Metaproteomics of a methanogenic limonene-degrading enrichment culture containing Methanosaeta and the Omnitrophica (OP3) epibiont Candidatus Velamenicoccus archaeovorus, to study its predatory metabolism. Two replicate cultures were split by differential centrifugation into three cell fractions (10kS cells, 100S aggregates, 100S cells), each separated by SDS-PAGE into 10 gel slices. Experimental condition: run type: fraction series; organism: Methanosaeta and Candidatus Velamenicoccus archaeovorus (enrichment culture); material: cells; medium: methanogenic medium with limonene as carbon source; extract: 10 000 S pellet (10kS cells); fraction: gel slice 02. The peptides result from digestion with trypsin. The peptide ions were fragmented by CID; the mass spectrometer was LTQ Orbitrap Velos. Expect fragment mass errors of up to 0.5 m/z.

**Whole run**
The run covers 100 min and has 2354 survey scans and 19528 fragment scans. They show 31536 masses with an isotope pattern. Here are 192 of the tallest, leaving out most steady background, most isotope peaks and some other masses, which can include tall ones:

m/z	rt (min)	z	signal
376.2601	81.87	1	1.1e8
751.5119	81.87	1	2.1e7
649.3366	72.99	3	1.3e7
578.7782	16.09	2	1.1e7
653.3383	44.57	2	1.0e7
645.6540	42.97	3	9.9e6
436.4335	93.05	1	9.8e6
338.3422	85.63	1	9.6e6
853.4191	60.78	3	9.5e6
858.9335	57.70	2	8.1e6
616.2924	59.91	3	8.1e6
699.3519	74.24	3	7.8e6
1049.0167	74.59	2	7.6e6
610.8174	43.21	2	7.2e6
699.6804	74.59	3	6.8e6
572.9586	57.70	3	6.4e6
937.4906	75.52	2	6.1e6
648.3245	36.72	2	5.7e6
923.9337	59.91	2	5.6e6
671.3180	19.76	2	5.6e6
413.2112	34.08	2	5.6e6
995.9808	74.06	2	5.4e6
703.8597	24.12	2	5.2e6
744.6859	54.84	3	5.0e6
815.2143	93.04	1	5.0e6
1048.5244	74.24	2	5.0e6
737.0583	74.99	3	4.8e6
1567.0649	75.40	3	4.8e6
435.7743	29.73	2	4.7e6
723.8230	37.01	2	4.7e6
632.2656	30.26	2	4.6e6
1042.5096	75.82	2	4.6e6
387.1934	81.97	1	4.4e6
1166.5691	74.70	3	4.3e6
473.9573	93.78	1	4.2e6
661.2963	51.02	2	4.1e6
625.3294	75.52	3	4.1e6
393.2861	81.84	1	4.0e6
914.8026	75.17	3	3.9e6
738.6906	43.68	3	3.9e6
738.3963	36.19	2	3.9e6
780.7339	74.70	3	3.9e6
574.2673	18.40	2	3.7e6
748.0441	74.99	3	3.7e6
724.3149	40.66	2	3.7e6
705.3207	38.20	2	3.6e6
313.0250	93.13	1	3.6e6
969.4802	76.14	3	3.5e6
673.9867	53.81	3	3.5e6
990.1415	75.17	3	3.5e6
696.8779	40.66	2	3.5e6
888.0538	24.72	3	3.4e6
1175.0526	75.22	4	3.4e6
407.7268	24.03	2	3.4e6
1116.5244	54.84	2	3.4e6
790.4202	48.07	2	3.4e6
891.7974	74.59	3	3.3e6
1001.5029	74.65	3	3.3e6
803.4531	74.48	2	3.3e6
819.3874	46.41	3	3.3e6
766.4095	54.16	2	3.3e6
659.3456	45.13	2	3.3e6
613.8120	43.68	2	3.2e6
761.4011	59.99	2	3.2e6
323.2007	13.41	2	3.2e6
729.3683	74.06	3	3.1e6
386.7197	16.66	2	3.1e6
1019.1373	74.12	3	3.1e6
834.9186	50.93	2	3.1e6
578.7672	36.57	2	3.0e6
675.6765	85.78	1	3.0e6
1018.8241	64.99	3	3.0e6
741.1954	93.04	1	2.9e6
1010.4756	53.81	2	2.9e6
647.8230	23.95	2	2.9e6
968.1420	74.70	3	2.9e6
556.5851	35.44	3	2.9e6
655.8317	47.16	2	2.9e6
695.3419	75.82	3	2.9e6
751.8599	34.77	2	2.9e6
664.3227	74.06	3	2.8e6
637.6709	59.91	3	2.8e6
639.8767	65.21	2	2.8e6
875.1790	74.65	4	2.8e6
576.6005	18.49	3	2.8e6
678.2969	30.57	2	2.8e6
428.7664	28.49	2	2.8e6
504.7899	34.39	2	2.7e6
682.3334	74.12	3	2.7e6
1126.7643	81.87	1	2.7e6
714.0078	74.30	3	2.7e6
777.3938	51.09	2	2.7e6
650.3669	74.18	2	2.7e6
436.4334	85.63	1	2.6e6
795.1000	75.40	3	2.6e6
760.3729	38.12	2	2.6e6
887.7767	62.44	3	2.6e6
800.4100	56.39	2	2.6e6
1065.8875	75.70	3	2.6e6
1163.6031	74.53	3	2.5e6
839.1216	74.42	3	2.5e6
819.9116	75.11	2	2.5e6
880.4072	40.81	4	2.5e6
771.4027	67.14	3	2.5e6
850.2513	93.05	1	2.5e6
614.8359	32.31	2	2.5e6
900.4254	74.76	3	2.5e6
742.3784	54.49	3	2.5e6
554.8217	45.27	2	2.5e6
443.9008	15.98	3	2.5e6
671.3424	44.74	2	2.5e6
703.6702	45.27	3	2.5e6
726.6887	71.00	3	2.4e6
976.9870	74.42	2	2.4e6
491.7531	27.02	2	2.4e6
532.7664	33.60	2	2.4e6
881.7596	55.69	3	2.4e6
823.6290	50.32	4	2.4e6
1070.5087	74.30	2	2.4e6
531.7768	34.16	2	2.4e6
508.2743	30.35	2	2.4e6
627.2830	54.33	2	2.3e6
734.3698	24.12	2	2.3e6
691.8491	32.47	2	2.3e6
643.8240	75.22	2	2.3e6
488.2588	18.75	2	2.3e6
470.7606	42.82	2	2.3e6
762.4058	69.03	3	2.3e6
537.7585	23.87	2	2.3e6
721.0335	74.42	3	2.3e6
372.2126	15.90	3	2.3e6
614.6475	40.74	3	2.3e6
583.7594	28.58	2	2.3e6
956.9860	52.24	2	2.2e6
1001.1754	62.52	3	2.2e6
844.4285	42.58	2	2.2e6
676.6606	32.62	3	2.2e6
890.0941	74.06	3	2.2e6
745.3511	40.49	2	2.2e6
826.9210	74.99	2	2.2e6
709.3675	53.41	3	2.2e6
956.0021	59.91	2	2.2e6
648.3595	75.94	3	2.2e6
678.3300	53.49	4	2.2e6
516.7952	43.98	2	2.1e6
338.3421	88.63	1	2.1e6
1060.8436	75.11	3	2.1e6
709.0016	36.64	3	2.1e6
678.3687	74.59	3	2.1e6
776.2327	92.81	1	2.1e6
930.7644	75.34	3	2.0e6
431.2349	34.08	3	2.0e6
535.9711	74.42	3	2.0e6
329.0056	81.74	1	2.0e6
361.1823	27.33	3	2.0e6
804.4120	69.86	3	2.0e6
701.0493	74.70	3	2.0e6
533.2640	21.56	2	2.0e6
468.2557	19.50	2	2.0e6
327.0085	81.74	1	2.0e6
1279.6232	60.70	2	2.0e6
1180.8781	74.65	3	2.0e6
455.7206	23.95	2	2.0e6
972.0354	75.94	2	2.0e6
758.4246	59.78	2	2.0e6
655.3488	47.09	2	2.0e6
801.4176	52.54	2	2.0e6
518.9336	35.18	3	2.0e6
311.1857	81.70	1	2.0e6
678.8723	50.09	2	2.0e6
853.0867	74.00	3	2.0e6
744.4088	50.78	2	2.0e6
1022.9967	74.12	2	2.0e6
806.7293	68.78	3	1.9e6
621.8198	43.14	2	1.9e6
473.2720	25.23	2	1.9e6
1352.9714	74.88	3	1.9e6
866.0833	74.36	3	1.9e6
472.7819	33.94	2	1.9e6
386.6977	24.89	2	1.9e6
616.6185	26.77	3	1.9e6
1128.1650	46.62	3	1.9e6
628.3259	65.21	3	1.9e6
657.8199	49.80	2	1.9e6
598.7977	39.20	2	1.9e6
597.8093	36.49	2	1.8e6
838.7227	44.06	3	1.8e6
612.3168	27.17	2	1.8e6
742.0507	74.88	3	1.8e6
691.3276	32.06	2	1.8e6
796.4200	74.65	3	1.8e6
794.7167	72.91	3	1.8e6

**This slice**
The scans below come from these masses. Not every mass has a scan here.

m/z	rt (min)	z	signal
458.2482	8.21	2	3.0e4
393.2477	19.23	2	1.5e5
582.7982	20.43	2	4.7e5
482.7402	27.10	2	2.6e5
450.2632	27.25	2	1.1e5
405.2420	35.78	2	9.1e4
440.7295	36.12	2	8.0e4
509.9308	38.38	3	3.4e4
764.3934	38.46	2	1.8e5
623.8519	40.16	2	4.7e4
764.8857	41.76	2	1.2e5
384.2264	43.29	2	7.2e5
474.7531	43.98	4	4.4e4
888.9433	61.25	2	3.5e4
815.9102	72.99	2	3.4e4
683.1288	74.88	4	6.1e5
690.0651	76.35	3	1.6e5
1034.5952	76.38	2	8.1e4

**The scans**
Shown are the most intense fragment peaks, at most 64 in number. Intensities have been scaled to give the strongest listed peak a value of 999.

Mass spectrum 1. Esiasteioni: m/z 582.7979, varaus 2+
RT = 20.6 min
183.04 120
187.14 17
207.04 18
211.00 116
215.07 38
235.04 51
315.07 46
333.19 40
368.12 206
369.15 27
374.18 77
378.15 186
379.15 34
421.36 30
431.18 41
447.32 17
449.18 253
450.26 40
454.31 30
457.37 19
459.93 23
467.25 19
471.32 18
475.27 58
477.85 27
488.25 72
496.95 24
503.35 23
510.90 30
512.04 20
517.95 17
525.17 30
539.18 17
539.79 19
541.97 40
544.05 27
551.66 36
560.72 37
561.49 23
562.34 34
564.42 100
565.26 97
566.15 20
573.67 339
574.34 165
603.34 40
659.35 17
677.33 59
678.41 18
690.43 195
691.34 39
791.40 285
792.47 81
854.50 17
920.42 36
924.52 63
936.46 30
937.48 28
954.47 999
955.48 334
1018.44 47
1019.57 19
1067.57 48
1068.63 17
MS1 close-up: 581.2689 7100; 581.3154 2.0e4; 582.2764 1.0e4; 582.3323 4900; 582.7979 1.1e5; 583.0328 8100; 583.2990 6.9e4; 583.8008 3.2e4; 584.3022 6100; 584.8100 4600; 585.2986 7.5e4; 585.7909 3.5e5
Peak annotations: 183.04 is a2, 211.00 is b2, 374.18 is b3, 475.27 is b4, 477.85 is y8(2+), 488.25 is y4, 562.34 is b5, 573.67 is precursor-18(2+), 603.34 is y5, 659.35 is b6-18, 677.33 is b6, 678.41 is b6 13C, 690.43 is y6, 691.34 is y6 13C, 791.40 is y7, 792.47 is y7 13C, 936.46 is y8-18, 954.47 is y8, 955.48 is y8 13C, 1018.44 is b9, 1019.57 is b9 13C, 1067.57 is y9, 1068.63 is y9 13C
Match: PIYTSDQNVK, probability 0.99

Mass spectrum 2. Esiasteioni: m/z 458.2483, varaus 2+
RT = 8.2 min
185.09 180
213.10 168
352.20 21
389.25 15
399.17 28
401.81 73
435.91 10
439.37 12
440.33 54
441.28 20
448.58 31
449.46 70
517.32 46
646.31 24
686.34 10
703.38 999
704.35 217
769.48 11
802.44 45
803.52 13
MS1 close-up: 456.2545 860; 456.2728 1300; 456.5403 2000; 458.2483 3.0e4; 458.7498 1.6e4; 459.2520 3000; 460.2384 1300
Peak annotations: 185.09 is a2, 213.10 is b2, 352.20 is y6(2+), 389.25 is y3, 399.17 is b4, 401.81 is y7(2+), 449.46 is precursor-18(2+), 517.32 is y4, 646.31 is y5, 686.34 is y6-17, 703.38 is y6, 704.35 is y6 13C, 769.48 is b7, 802.44 is y7, 803.52 is y7 13C
Match: IVGEQNQK, probability 0.99

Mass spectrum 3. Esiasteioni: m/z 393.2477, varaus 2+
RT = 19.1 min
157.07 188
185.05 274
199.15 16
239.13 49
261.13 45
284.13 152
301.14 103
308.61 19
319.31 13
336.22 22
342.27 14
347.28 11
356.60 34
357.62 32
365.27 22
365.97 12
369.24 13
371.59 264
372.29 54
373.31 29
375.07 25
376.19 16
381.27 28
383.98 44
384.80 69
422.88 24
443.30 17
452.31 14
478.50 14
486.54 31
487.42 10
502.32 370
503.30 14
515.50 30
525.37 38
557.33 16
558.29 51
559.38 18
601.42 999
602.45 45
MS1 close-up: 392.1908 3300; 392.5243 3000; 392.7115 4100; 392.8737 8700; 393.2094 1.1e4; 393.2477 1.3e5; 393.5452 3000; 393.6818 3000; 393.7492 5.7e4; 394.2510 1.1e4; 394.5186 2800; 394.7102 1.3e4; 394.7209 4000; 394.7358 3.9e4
Peak annotations: 157.07 is a2, 185.05 is b2, 261.13 is y3, 284.13 is b3, 301.14 is y6(2+), 502.32 is y5, 503.30 is y5 13C, 525.37 is b5, 601.42 is y6, 602.45 is y6 13C
Match: ALVIQGGK, probability 0.98

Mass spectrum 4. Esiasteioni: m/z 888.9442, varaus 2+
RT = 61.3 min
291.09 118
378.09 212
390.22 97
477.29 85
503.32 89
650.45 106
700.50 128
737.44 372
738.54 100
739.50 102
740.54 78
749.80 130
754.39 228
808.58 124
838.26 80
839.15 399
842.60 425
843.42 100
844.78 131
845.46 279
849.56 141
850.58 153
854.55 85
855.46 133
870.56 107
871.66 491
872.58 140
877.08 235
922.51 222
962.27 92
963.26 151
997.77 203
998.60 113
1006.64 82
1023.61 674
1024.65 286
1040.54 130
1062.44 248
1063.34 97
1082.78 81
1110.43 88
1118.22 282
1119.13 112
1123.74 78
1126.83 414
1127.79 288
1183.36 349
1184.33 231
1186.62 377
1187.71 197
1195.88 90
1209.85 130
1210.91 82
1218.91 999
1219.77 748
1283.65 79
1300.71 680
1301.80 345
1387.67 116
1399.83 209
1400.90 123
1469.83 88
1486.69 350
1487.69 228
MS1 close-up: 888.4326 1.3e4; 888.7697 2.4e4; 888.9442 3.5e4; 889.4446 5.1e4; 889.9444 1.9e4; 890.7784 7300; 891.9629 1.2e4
Peak annotations: none
Match: none found

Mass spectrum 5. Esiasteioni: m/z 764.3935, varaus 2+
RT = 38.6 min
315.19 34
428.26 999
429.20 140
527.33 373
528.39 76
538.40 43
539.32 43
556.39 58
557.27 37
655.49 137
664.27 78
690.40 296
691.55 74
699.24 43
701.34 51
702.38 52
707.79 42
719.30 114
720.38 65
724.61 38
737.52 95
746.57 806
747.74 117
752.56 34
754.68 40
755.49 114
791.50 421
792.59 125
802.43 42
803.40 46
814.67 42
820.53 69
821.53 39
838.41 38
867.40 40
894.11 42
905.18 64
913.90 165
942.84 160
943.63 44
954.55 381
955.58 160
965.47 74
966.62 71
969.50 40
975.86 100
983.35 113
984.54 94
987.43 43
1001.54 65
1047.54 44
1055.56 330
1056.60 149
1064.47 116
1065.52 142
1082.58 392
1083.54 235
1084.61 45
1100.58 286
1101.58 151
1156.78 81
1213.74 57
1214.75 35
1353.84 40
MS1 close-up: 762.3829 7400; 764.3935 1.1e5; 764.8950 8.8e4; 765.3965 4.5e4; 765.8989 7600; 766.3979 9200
Peak annotations: 315.19 is b3, 428.26 is y4, 429.20 is y4 13C, 527.33 is y5, 556.39 is b6-18, 655.49 is y12-18(2+), 664.27 is y12(2+), 690.40 is y6, 691.55 is y6 13C, 707.79 is y13(2+), 719.30 is b7-18, 755.49 is precursor-18(2+), 791.50 is y7, 792.59 is y7 13C, 820.53 is b8-18, 838.41 is b8, 954.55 is y8, 955.58 is y8 13C, 1001.54 is b9, 1055.56 is y9, 1056.60 is y9 13C, 1082.58 is b10-18, 1100.58 is b10, 1101.58 is b10 13C, 1156.78 is y10, 1213.74 is y11, 1214.75 is y11 13C
Match: LSNGTTYTYVPGVR, probability 0.99

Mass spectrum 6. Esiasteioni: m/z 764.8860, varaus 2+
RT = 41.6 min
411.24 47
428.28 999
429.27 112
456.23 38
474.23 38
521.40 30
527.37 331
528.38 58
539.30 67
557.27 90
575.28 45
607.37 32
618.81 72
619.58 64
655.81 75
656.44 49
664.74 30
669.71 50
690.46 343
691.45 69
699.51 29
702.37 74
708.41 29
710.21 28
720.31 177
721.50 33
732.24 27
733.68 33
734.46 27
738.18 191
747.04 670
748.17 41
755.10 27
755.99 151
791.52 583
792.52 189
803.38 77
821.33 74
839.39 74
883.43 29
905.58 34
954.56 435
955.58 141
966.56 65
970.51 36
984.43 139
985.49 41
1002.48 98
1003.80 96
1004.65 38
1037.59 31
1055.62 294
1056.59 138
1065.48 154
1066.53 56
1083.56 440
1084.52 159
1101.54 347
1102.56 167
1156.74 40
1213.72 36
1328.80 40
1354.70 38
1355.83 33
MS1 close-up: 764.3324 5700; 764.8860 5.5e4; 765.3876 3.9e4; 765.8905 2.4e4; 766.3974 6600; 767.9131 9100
Compared with scan 5, the neutral mass is about 0.98 Da heavier. The peaks in common include that scan's y4, y5, y6, y7, y8, y9, y10 and y11.
Peak annotations: 411.24 is y4-17, 428.28 is y4, 429.27 is y4 13C, 456.23 is b5-18, 474.23 is b5, 527.37 is y5, 557.27 is b6-18, 575.28 is b6, 607.37 is y11(2+), 690.46 is y6, 691.45 is y6 13C, 708.41 is y13(2+), 720.31 is b7-18, 721.50 is b7-18 13C, 755.99 is precursor-18(2+), 791.52 is y7, 792.52 is y7 13C, 821.33 is b8-18, 839.39 is b8, 954.56 is y8, 955.58 is y8 13C, 984.43 is b9-18, 1002.48 is b9, 1037.59 is y9-18, 1055.62 is y9, 1056.59 is y9 13C, 1083.56 is b10-18, 1101.54 is b10, 1102.56 is b10 13C, 1156.74 is y10, 1213.72 is y11, 1328.80 is y12, 1354.70 is b13, 1355.83 is b13 13C
Match: LSN[Deamidated]GTTYTYVPGVR, probability 0.99

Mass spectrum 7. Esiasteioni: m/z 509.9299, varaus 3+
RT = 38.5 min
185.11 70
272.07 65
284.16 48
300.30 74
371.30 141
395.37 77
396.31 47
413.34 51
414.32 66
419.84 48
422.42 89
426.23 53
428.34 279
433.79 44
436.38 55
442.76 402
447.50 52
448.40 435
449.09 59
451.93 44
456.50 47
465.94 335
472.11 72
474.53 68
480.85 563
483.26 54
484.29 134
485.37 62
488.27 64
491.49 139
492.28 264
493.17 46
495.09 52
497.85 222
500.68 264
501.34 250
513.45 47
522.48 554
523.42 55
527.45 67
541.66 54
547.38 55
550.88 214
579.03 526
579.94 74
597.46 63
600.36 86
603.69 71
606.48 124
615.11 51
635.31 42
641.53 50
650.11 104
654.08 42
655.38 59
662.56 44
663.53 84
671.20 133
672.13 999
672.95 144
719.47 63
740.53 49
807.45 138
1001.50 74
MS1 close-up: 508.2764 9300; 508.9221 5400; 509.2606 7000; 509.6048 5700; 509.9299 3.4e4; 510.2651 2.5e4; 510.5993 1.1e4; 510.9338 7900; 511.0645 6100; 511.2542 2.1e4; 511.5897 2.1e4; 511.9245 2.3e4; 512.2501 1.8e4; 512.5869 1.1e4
Same neutral mass as scan 5, in a different charge state and at about the same time. Shared peaks include that scan's b9, y4 and y5.
Peak annotations: 419.84 is b8(2+), 428.34 is y4, 492.28 is b9-18(2+), 501.34 is b9(2+), 527.45 is y5, 550.88 is b10(2+), 579.03 is y10(2+), 1001.50 is b9
Match: LSNGTTYTYVPGVR, probability 0.85

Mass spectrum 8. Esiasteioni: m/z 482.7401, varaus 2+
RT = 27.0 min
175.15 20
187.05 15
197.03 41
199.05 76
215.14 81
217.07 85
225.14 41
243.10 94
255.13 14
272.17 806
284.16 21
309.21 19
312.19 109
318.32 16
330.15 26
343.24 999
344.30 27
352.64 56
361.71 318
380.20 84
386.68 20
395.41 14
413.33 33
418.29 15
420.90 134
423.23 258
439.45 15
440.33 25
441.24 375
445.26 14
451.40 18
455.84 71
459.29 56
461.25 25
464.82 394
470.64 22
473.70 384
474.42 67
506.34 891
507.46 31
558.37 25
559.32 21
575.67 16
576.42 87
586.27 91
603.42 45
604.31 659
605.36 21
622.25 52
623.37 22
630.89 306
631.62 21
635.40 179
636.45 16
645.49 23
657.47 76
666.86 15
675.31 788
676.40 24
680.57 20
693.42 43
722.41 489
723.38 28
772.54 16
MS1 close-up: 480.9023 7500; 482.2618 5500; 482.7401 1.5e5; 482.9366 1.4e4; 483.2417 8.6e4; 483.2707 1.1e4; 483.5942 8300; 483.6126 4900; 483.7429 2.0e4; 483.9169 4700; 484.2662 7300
Peak annotations: 175.15 is y1, 215.14 is a2, 225.14 is b2-18, 243.10 is b2, 272.17 is y2, 312.19 is b3-18, 330.15 is b3, 343.24 is y3, 361.71 is y6(2+), 441.24 is b4-18, 459.29 is b4, 473.70 is precursor-18(2+), 506.34 is y4, 507.46 is y4 13C, 604.31 is b5-18, 605.36 is b5-18 13C, 622.25 is b5, 623.37 is b5 13C, 635.40 is y5, 636.45 is y5 13C, 675.31 is b6-18, 676.40 is b6-18 13C, 693.42 is b6, 722.41 is y6, 723.38 is y6 13C
Match: ELSEYAPR, probability 0.99

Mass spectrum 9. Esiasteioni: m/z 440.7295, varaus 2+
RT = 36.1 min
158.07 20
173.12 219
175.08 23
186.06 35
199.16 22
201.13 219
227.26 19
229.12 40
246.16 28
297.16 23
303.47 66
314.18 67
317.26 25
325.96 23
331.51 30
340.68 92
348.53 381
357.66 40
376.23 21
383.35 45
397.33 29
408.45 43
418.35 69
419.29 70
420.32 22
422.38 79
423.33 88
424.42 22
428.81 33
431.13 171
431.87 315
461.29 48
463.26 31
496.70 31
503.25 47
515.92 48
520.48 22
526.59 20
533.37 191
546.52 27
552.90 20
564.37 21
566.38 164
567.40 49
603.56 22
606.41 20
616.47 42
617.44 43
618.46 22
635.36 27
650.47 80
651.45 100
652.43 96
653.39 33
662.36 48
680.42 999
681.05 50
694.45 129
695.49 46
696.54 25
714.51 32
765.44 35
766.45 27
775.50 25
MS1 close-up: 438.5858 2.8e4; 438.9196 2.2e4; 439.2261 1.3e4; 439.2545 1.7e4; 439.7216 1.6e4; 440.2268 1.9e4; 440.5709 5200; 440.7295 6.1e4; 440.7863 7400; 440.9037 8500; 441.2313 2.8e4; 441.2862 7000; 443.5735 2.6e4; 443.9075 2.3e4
Peak annotations: 173.12 is a2, 201.13 is b2, 246.16 is y2, 317.26 is y3, 340.68 is y6(2+), 418.35 is y4, 431.87 is precursor-18(2+), 463.26 is b4, 533.37 is y5, 564.37 is b5, 617.44 is b6-18, 618.46 is b6-18 13C, 635.36 is b6, 680.42 is y6, 775.50 is y7-18
Match: SLFDTAAR, probability 0.99

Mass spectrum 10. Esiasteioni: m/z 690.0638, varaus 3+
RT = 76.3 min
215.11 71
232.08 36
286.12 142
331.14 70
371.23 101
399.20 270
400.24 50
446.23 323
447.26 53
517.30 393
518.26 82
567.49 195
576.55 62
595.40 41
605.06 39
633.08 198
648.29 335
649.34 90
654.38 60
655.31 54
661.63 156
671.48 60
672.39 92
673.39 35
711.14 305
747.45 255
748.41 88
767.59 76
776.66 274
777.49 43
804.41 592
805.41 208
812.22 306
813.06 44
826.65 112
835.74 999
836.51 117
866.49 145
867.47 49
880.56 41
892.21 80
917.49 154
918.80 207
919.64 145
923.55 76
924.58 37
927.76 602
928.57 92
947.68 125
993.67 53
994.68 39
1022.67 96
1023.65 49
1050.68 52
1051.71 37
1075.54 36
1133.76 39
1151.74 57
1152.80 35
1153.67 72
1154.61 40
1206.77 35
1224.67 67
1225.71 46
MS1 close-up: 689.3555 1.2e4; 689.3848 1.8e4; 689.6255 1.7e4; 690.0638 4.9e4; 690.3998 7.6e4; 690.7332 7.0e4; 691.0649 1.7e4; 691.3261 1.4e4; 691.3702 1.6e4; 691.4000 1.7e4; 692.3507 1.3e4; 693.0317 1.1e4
Peak annotations: 232.08 is y2, 286.12 is b3, 331.14 is y3, 371.23 is a4, 399.20 is b4, 400.24 is b4 13C, 446.23 is y4, 447.26 is y4 13C, 517.30 is y5, 518.26 is y5 13C, 567.49 is b12-18(2+), 576.55 is b12(2+), 633.08 is b13(2+), 648.29 is y6, 649.34 is y6 13C, 654.38 is b7, 661.63 is b14(2+), 711.14 is b15(2+), 747.45 is y7, 748.41 is y7 13C, 776.66 is b16(2+), 804.41 is y8, 805.41 is y8 13C, 812.22 is b17(2+), 826.65 is y17-18(2+), 835.74 is y17(2+), 880.56 is b9, 892.21 is y18(2+), 917.49 is y9, 918.80 is y19-18(2+) or b19(2+), 927.76 is y19(2+), 947.68 is b20(2+), 993.67 is b10, 994.68 is b10 13C, 1075.54 is y11, 1133.76 is b12-18, 1151.74 is b12, 1152.80 is b12 13C
Match: TIAIPGTLLISAIGVMADVGR, probability 0.99

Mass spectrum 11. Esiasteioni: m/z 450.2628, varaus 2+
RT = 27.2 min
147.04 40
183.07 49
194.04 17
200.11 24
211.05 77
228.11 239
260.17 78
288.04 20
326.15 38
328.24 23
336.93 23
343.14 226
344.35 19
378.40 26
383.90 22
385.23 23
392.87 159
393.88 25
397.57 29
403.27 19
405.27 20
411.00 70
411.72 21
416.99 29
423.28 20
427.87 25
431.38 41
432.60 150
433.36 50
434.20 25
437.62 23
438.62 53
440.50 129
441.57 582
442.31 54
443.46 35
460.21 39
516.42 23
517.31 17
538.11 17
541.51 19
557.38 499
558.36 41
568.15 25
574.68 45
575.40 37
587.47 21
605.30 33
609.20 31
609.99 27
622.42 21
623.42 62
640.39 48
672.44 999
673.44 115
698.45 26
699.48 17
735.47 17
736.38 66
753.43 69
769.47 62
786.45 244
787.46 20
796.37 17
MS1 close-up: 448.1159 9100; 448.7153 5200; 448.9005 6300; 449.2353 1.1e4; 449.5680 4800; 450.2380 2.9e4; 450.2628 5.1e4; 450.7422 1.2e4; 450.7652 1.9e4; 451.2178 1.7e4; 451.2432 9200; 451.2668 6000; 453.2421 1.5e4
Peak annotations: 147.04 is y1, 200.11 is a2, 211.05 is b2-17, 228.11 is b2, 260.17 is y2, 326.15 is b3-17, 343.14 is b3, 441.57 is precursor-18(2+), 442.31 is y4-18, 557.38 is y5, 558.36 is y5 13C, 622.42 is b6-18, 640.39 is b6, 672.44 is y6, 673.44 is y6 13C, 736.38 is b7-17, 753.43 is b7, 769.47 is y7-17, 786.45 is y7, 787.46 is y7 13C
Match: LNDPSIIK, probability 0.99

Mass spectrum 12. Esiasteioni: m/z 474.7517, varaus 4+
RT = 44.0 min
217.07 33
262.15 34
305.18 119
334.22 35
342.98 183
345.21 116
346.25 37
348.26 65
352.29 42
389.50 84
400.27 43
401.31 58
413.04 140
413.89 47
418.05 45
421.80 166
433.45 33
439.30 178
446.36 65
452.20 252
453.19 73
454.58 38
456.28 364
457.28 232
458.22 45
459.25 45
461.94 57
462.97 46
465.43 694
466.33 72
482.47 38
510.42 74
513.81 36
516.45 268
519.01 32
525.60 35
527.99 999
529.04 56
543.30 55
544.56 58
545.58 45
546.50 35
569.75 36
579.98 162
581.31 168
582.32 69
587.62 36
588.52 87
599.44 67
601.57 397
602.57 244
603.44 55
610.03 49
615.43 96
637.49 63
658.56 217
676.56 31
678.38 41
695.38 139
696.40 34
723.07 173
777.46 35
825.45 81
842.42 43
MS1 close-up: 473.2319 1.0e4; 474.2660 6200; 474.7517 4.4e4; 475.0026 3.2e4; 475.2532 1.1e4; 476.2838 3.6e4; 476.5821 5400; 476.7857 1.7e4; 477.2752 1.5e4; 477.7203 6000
Peak annotations: 305.18 is y3, 421.80 is b7(2+) or y7(2+), 439.30 is b11(3+), 452.20 is y4, 527.99 is y9(2+) or b9(2+), 581.31 is y5, 599.44 is b5, 601.57 is b10(2+), 658.56 is b11(2+), 695.38 is y6, 696.40 is y6 13C, 723.07 is b12(2+), 825.45 is b7-17 or y7-17
Match: IREAEKDVIFNEFSAK, probability 0.99

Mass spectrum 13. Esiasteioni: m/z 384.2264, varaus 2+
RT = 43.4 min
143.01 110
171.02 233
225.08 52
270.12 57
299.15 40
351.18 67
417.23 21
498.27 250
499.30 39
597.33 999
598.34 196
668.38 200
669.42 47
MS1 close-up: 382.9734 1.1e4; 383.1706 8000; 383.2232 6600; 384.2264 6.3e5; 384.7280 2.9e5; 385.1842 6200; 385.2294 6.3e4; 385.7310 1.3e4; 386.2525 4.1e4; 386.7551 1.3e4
Peak annotations: 143.01 is a2, 171.02 is b2, 270.12 is b3, 299.15 is y5(2+), 351.18 is y3, 417.23 is b4, 498.27 is y4, 499.30 is y4 13C, 597.33 is y5, 598.34 is y5 13C, 668.38 is y6, 669.42 is y6 13C
Match: VAVFGFK, probability 0.99

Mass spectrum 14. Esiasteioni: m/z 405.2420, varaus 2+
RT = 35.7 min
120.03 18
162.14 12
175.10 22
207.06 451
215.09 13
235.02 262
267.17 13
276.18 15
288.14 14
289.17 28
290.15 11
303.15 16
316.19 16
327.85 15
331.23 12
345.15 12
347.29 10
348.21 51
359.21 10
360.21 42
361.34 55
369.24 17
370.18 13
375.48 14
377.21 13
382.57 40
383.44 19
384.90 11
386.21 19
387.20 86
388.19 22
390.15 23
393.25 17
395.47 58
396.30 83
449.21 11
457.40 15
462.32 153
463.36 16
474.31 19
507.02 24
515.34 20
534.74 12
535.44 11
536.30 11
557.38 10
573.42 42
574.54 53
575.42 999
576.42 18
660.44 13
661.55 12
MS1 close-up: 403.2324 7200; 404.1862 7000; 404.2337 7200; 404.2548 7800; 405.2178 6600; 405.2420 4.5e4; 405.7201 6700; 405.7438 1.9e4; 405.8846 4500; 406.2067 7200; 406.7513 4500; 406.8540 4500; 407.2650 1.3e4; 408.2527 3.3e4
Peak annotations: 207.06 is a2, 235.02 is b2, 348.21 is b3, 361.34 is y3, 396.30 is precursor-18(2+), 462.32 is y4, 463.36 is y4 13C, 575.42 is y5, 576.42 is y5 13C
Match: SFITTLK, probability 0.85

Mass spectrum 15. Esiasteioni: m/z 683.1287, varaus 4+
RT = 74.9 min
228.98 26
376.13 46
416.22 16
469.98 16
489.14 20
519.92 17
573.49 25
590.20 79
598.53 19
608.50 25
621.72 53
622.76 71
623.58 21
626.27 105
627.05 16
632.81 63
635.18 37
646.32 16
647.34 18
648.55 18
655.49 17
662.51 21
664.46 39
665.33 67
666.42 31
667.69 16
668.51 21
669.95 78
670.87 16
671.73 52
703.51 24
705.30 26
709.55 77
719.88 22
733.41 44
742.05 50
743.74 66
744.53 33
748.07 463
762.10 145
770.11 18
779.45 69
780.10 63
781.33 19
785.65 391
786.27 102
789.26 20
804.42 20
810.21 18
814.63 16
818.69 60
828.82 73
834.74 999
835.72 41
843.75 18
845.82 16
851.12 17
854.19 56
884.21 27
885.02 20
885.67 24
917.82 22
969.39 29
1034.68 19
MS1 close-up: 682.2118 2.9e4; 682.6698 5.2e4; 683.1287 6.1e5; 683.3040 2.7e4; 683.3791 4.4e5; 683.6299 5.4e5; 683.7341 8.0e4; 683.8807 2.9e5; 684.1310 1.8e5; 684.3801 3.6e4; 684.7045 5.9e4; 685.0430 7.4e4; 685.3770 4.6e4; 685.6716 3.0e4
Peak annotations: 228.98 is b2, 376.13 is b3, 489.14 is b4, 662.51 is y6, 705.30 is b6, 748.07 is y20(3+), 785.65 is y21(3+), 834.74 is y22(3+)
Match: DLFLDTEKPLAELVRPVMFVPATK, probability 0.99

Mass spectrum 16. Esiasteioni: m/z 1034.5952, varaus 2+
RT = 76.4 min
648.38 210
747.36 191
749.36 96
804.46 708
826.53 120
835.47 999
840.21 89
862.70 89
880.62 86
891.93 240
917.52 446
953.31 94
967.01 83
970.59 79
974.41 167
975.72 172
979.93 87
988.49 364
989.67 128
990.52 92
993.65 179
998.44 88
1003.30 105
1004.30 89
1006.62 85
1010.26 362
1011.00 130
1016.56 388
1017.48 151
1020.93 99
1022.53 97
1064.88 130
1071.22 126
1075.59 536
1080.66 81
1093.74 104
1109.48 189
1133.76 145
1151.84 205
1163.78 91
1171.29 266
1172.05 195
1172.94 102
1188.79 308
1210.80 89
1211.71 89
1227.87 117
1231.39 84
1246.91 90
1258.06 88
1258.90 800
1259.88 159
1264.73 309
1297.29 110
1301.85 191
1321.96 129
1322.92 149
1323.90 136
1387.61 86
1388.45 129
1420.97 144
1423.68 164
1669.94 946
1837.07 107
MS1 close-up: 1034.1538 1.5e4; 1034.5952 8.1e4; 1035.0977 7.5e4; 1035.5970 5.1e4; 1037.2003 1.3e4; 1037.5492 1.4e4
The same neutral mass as scan 10, in a different charge state and at about the same time. Recurring here: scan 10's b10, b12, y6, y7, y8, y9, y11 and y17(2+).
Peak annotations: 648.38 is y6, 747.36 is y7, 804.46 is y8, 835.47 is y17(2+), 880.62 is b9, 917.52 is y9, 970.59 is y10-18, 988.49 is y10, 989.67 is y10 13C, 993.65 is b10, 1075.59 is y11, 1080.66 is b11, 1133.76 is b12-18, 1151.84 is b12, 1188.79 is y12, 1264.73 is b13, 1301.85 is y13, 1321.96 is b14, 1420.97 is b15, 1669.94 is y17, 1837.07 is b19
Match: TIAIPGTLLISAIGVMADVGR, probability 0.99

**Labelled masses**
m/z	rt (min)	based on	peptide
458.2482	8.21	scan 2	IVGEQNQK
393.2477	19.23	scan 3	ALVIQGGK
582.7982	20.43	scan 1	PIYTSDQNVK
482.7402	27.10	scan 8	ELSEYAPR
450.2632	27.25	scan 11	LNDPSIIK
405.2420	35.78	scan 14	SFITTLK
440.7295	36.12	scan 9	SLFDTAAR
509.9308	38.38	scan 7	LSNGTTYTYVPGVR
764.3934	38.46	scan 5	LSNGTTYTYVPGVR
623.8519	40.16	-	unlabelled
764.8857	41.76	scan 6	LSN[Deamidated]GTTYTYVPGVR
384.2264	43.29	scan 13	VAVFGFK
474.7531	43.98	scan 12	IREAEKDVIFNEFSAK
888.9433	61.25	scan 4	unlabelled
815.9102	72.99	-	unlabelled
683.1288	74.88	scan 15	DLFLDTEKPLAELVRPVMFVPATK
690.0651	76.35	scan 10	TIAIPGTLLISAIGVMADVGR
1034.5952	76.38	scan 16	TIAIPGTLLISAIGVMADVGR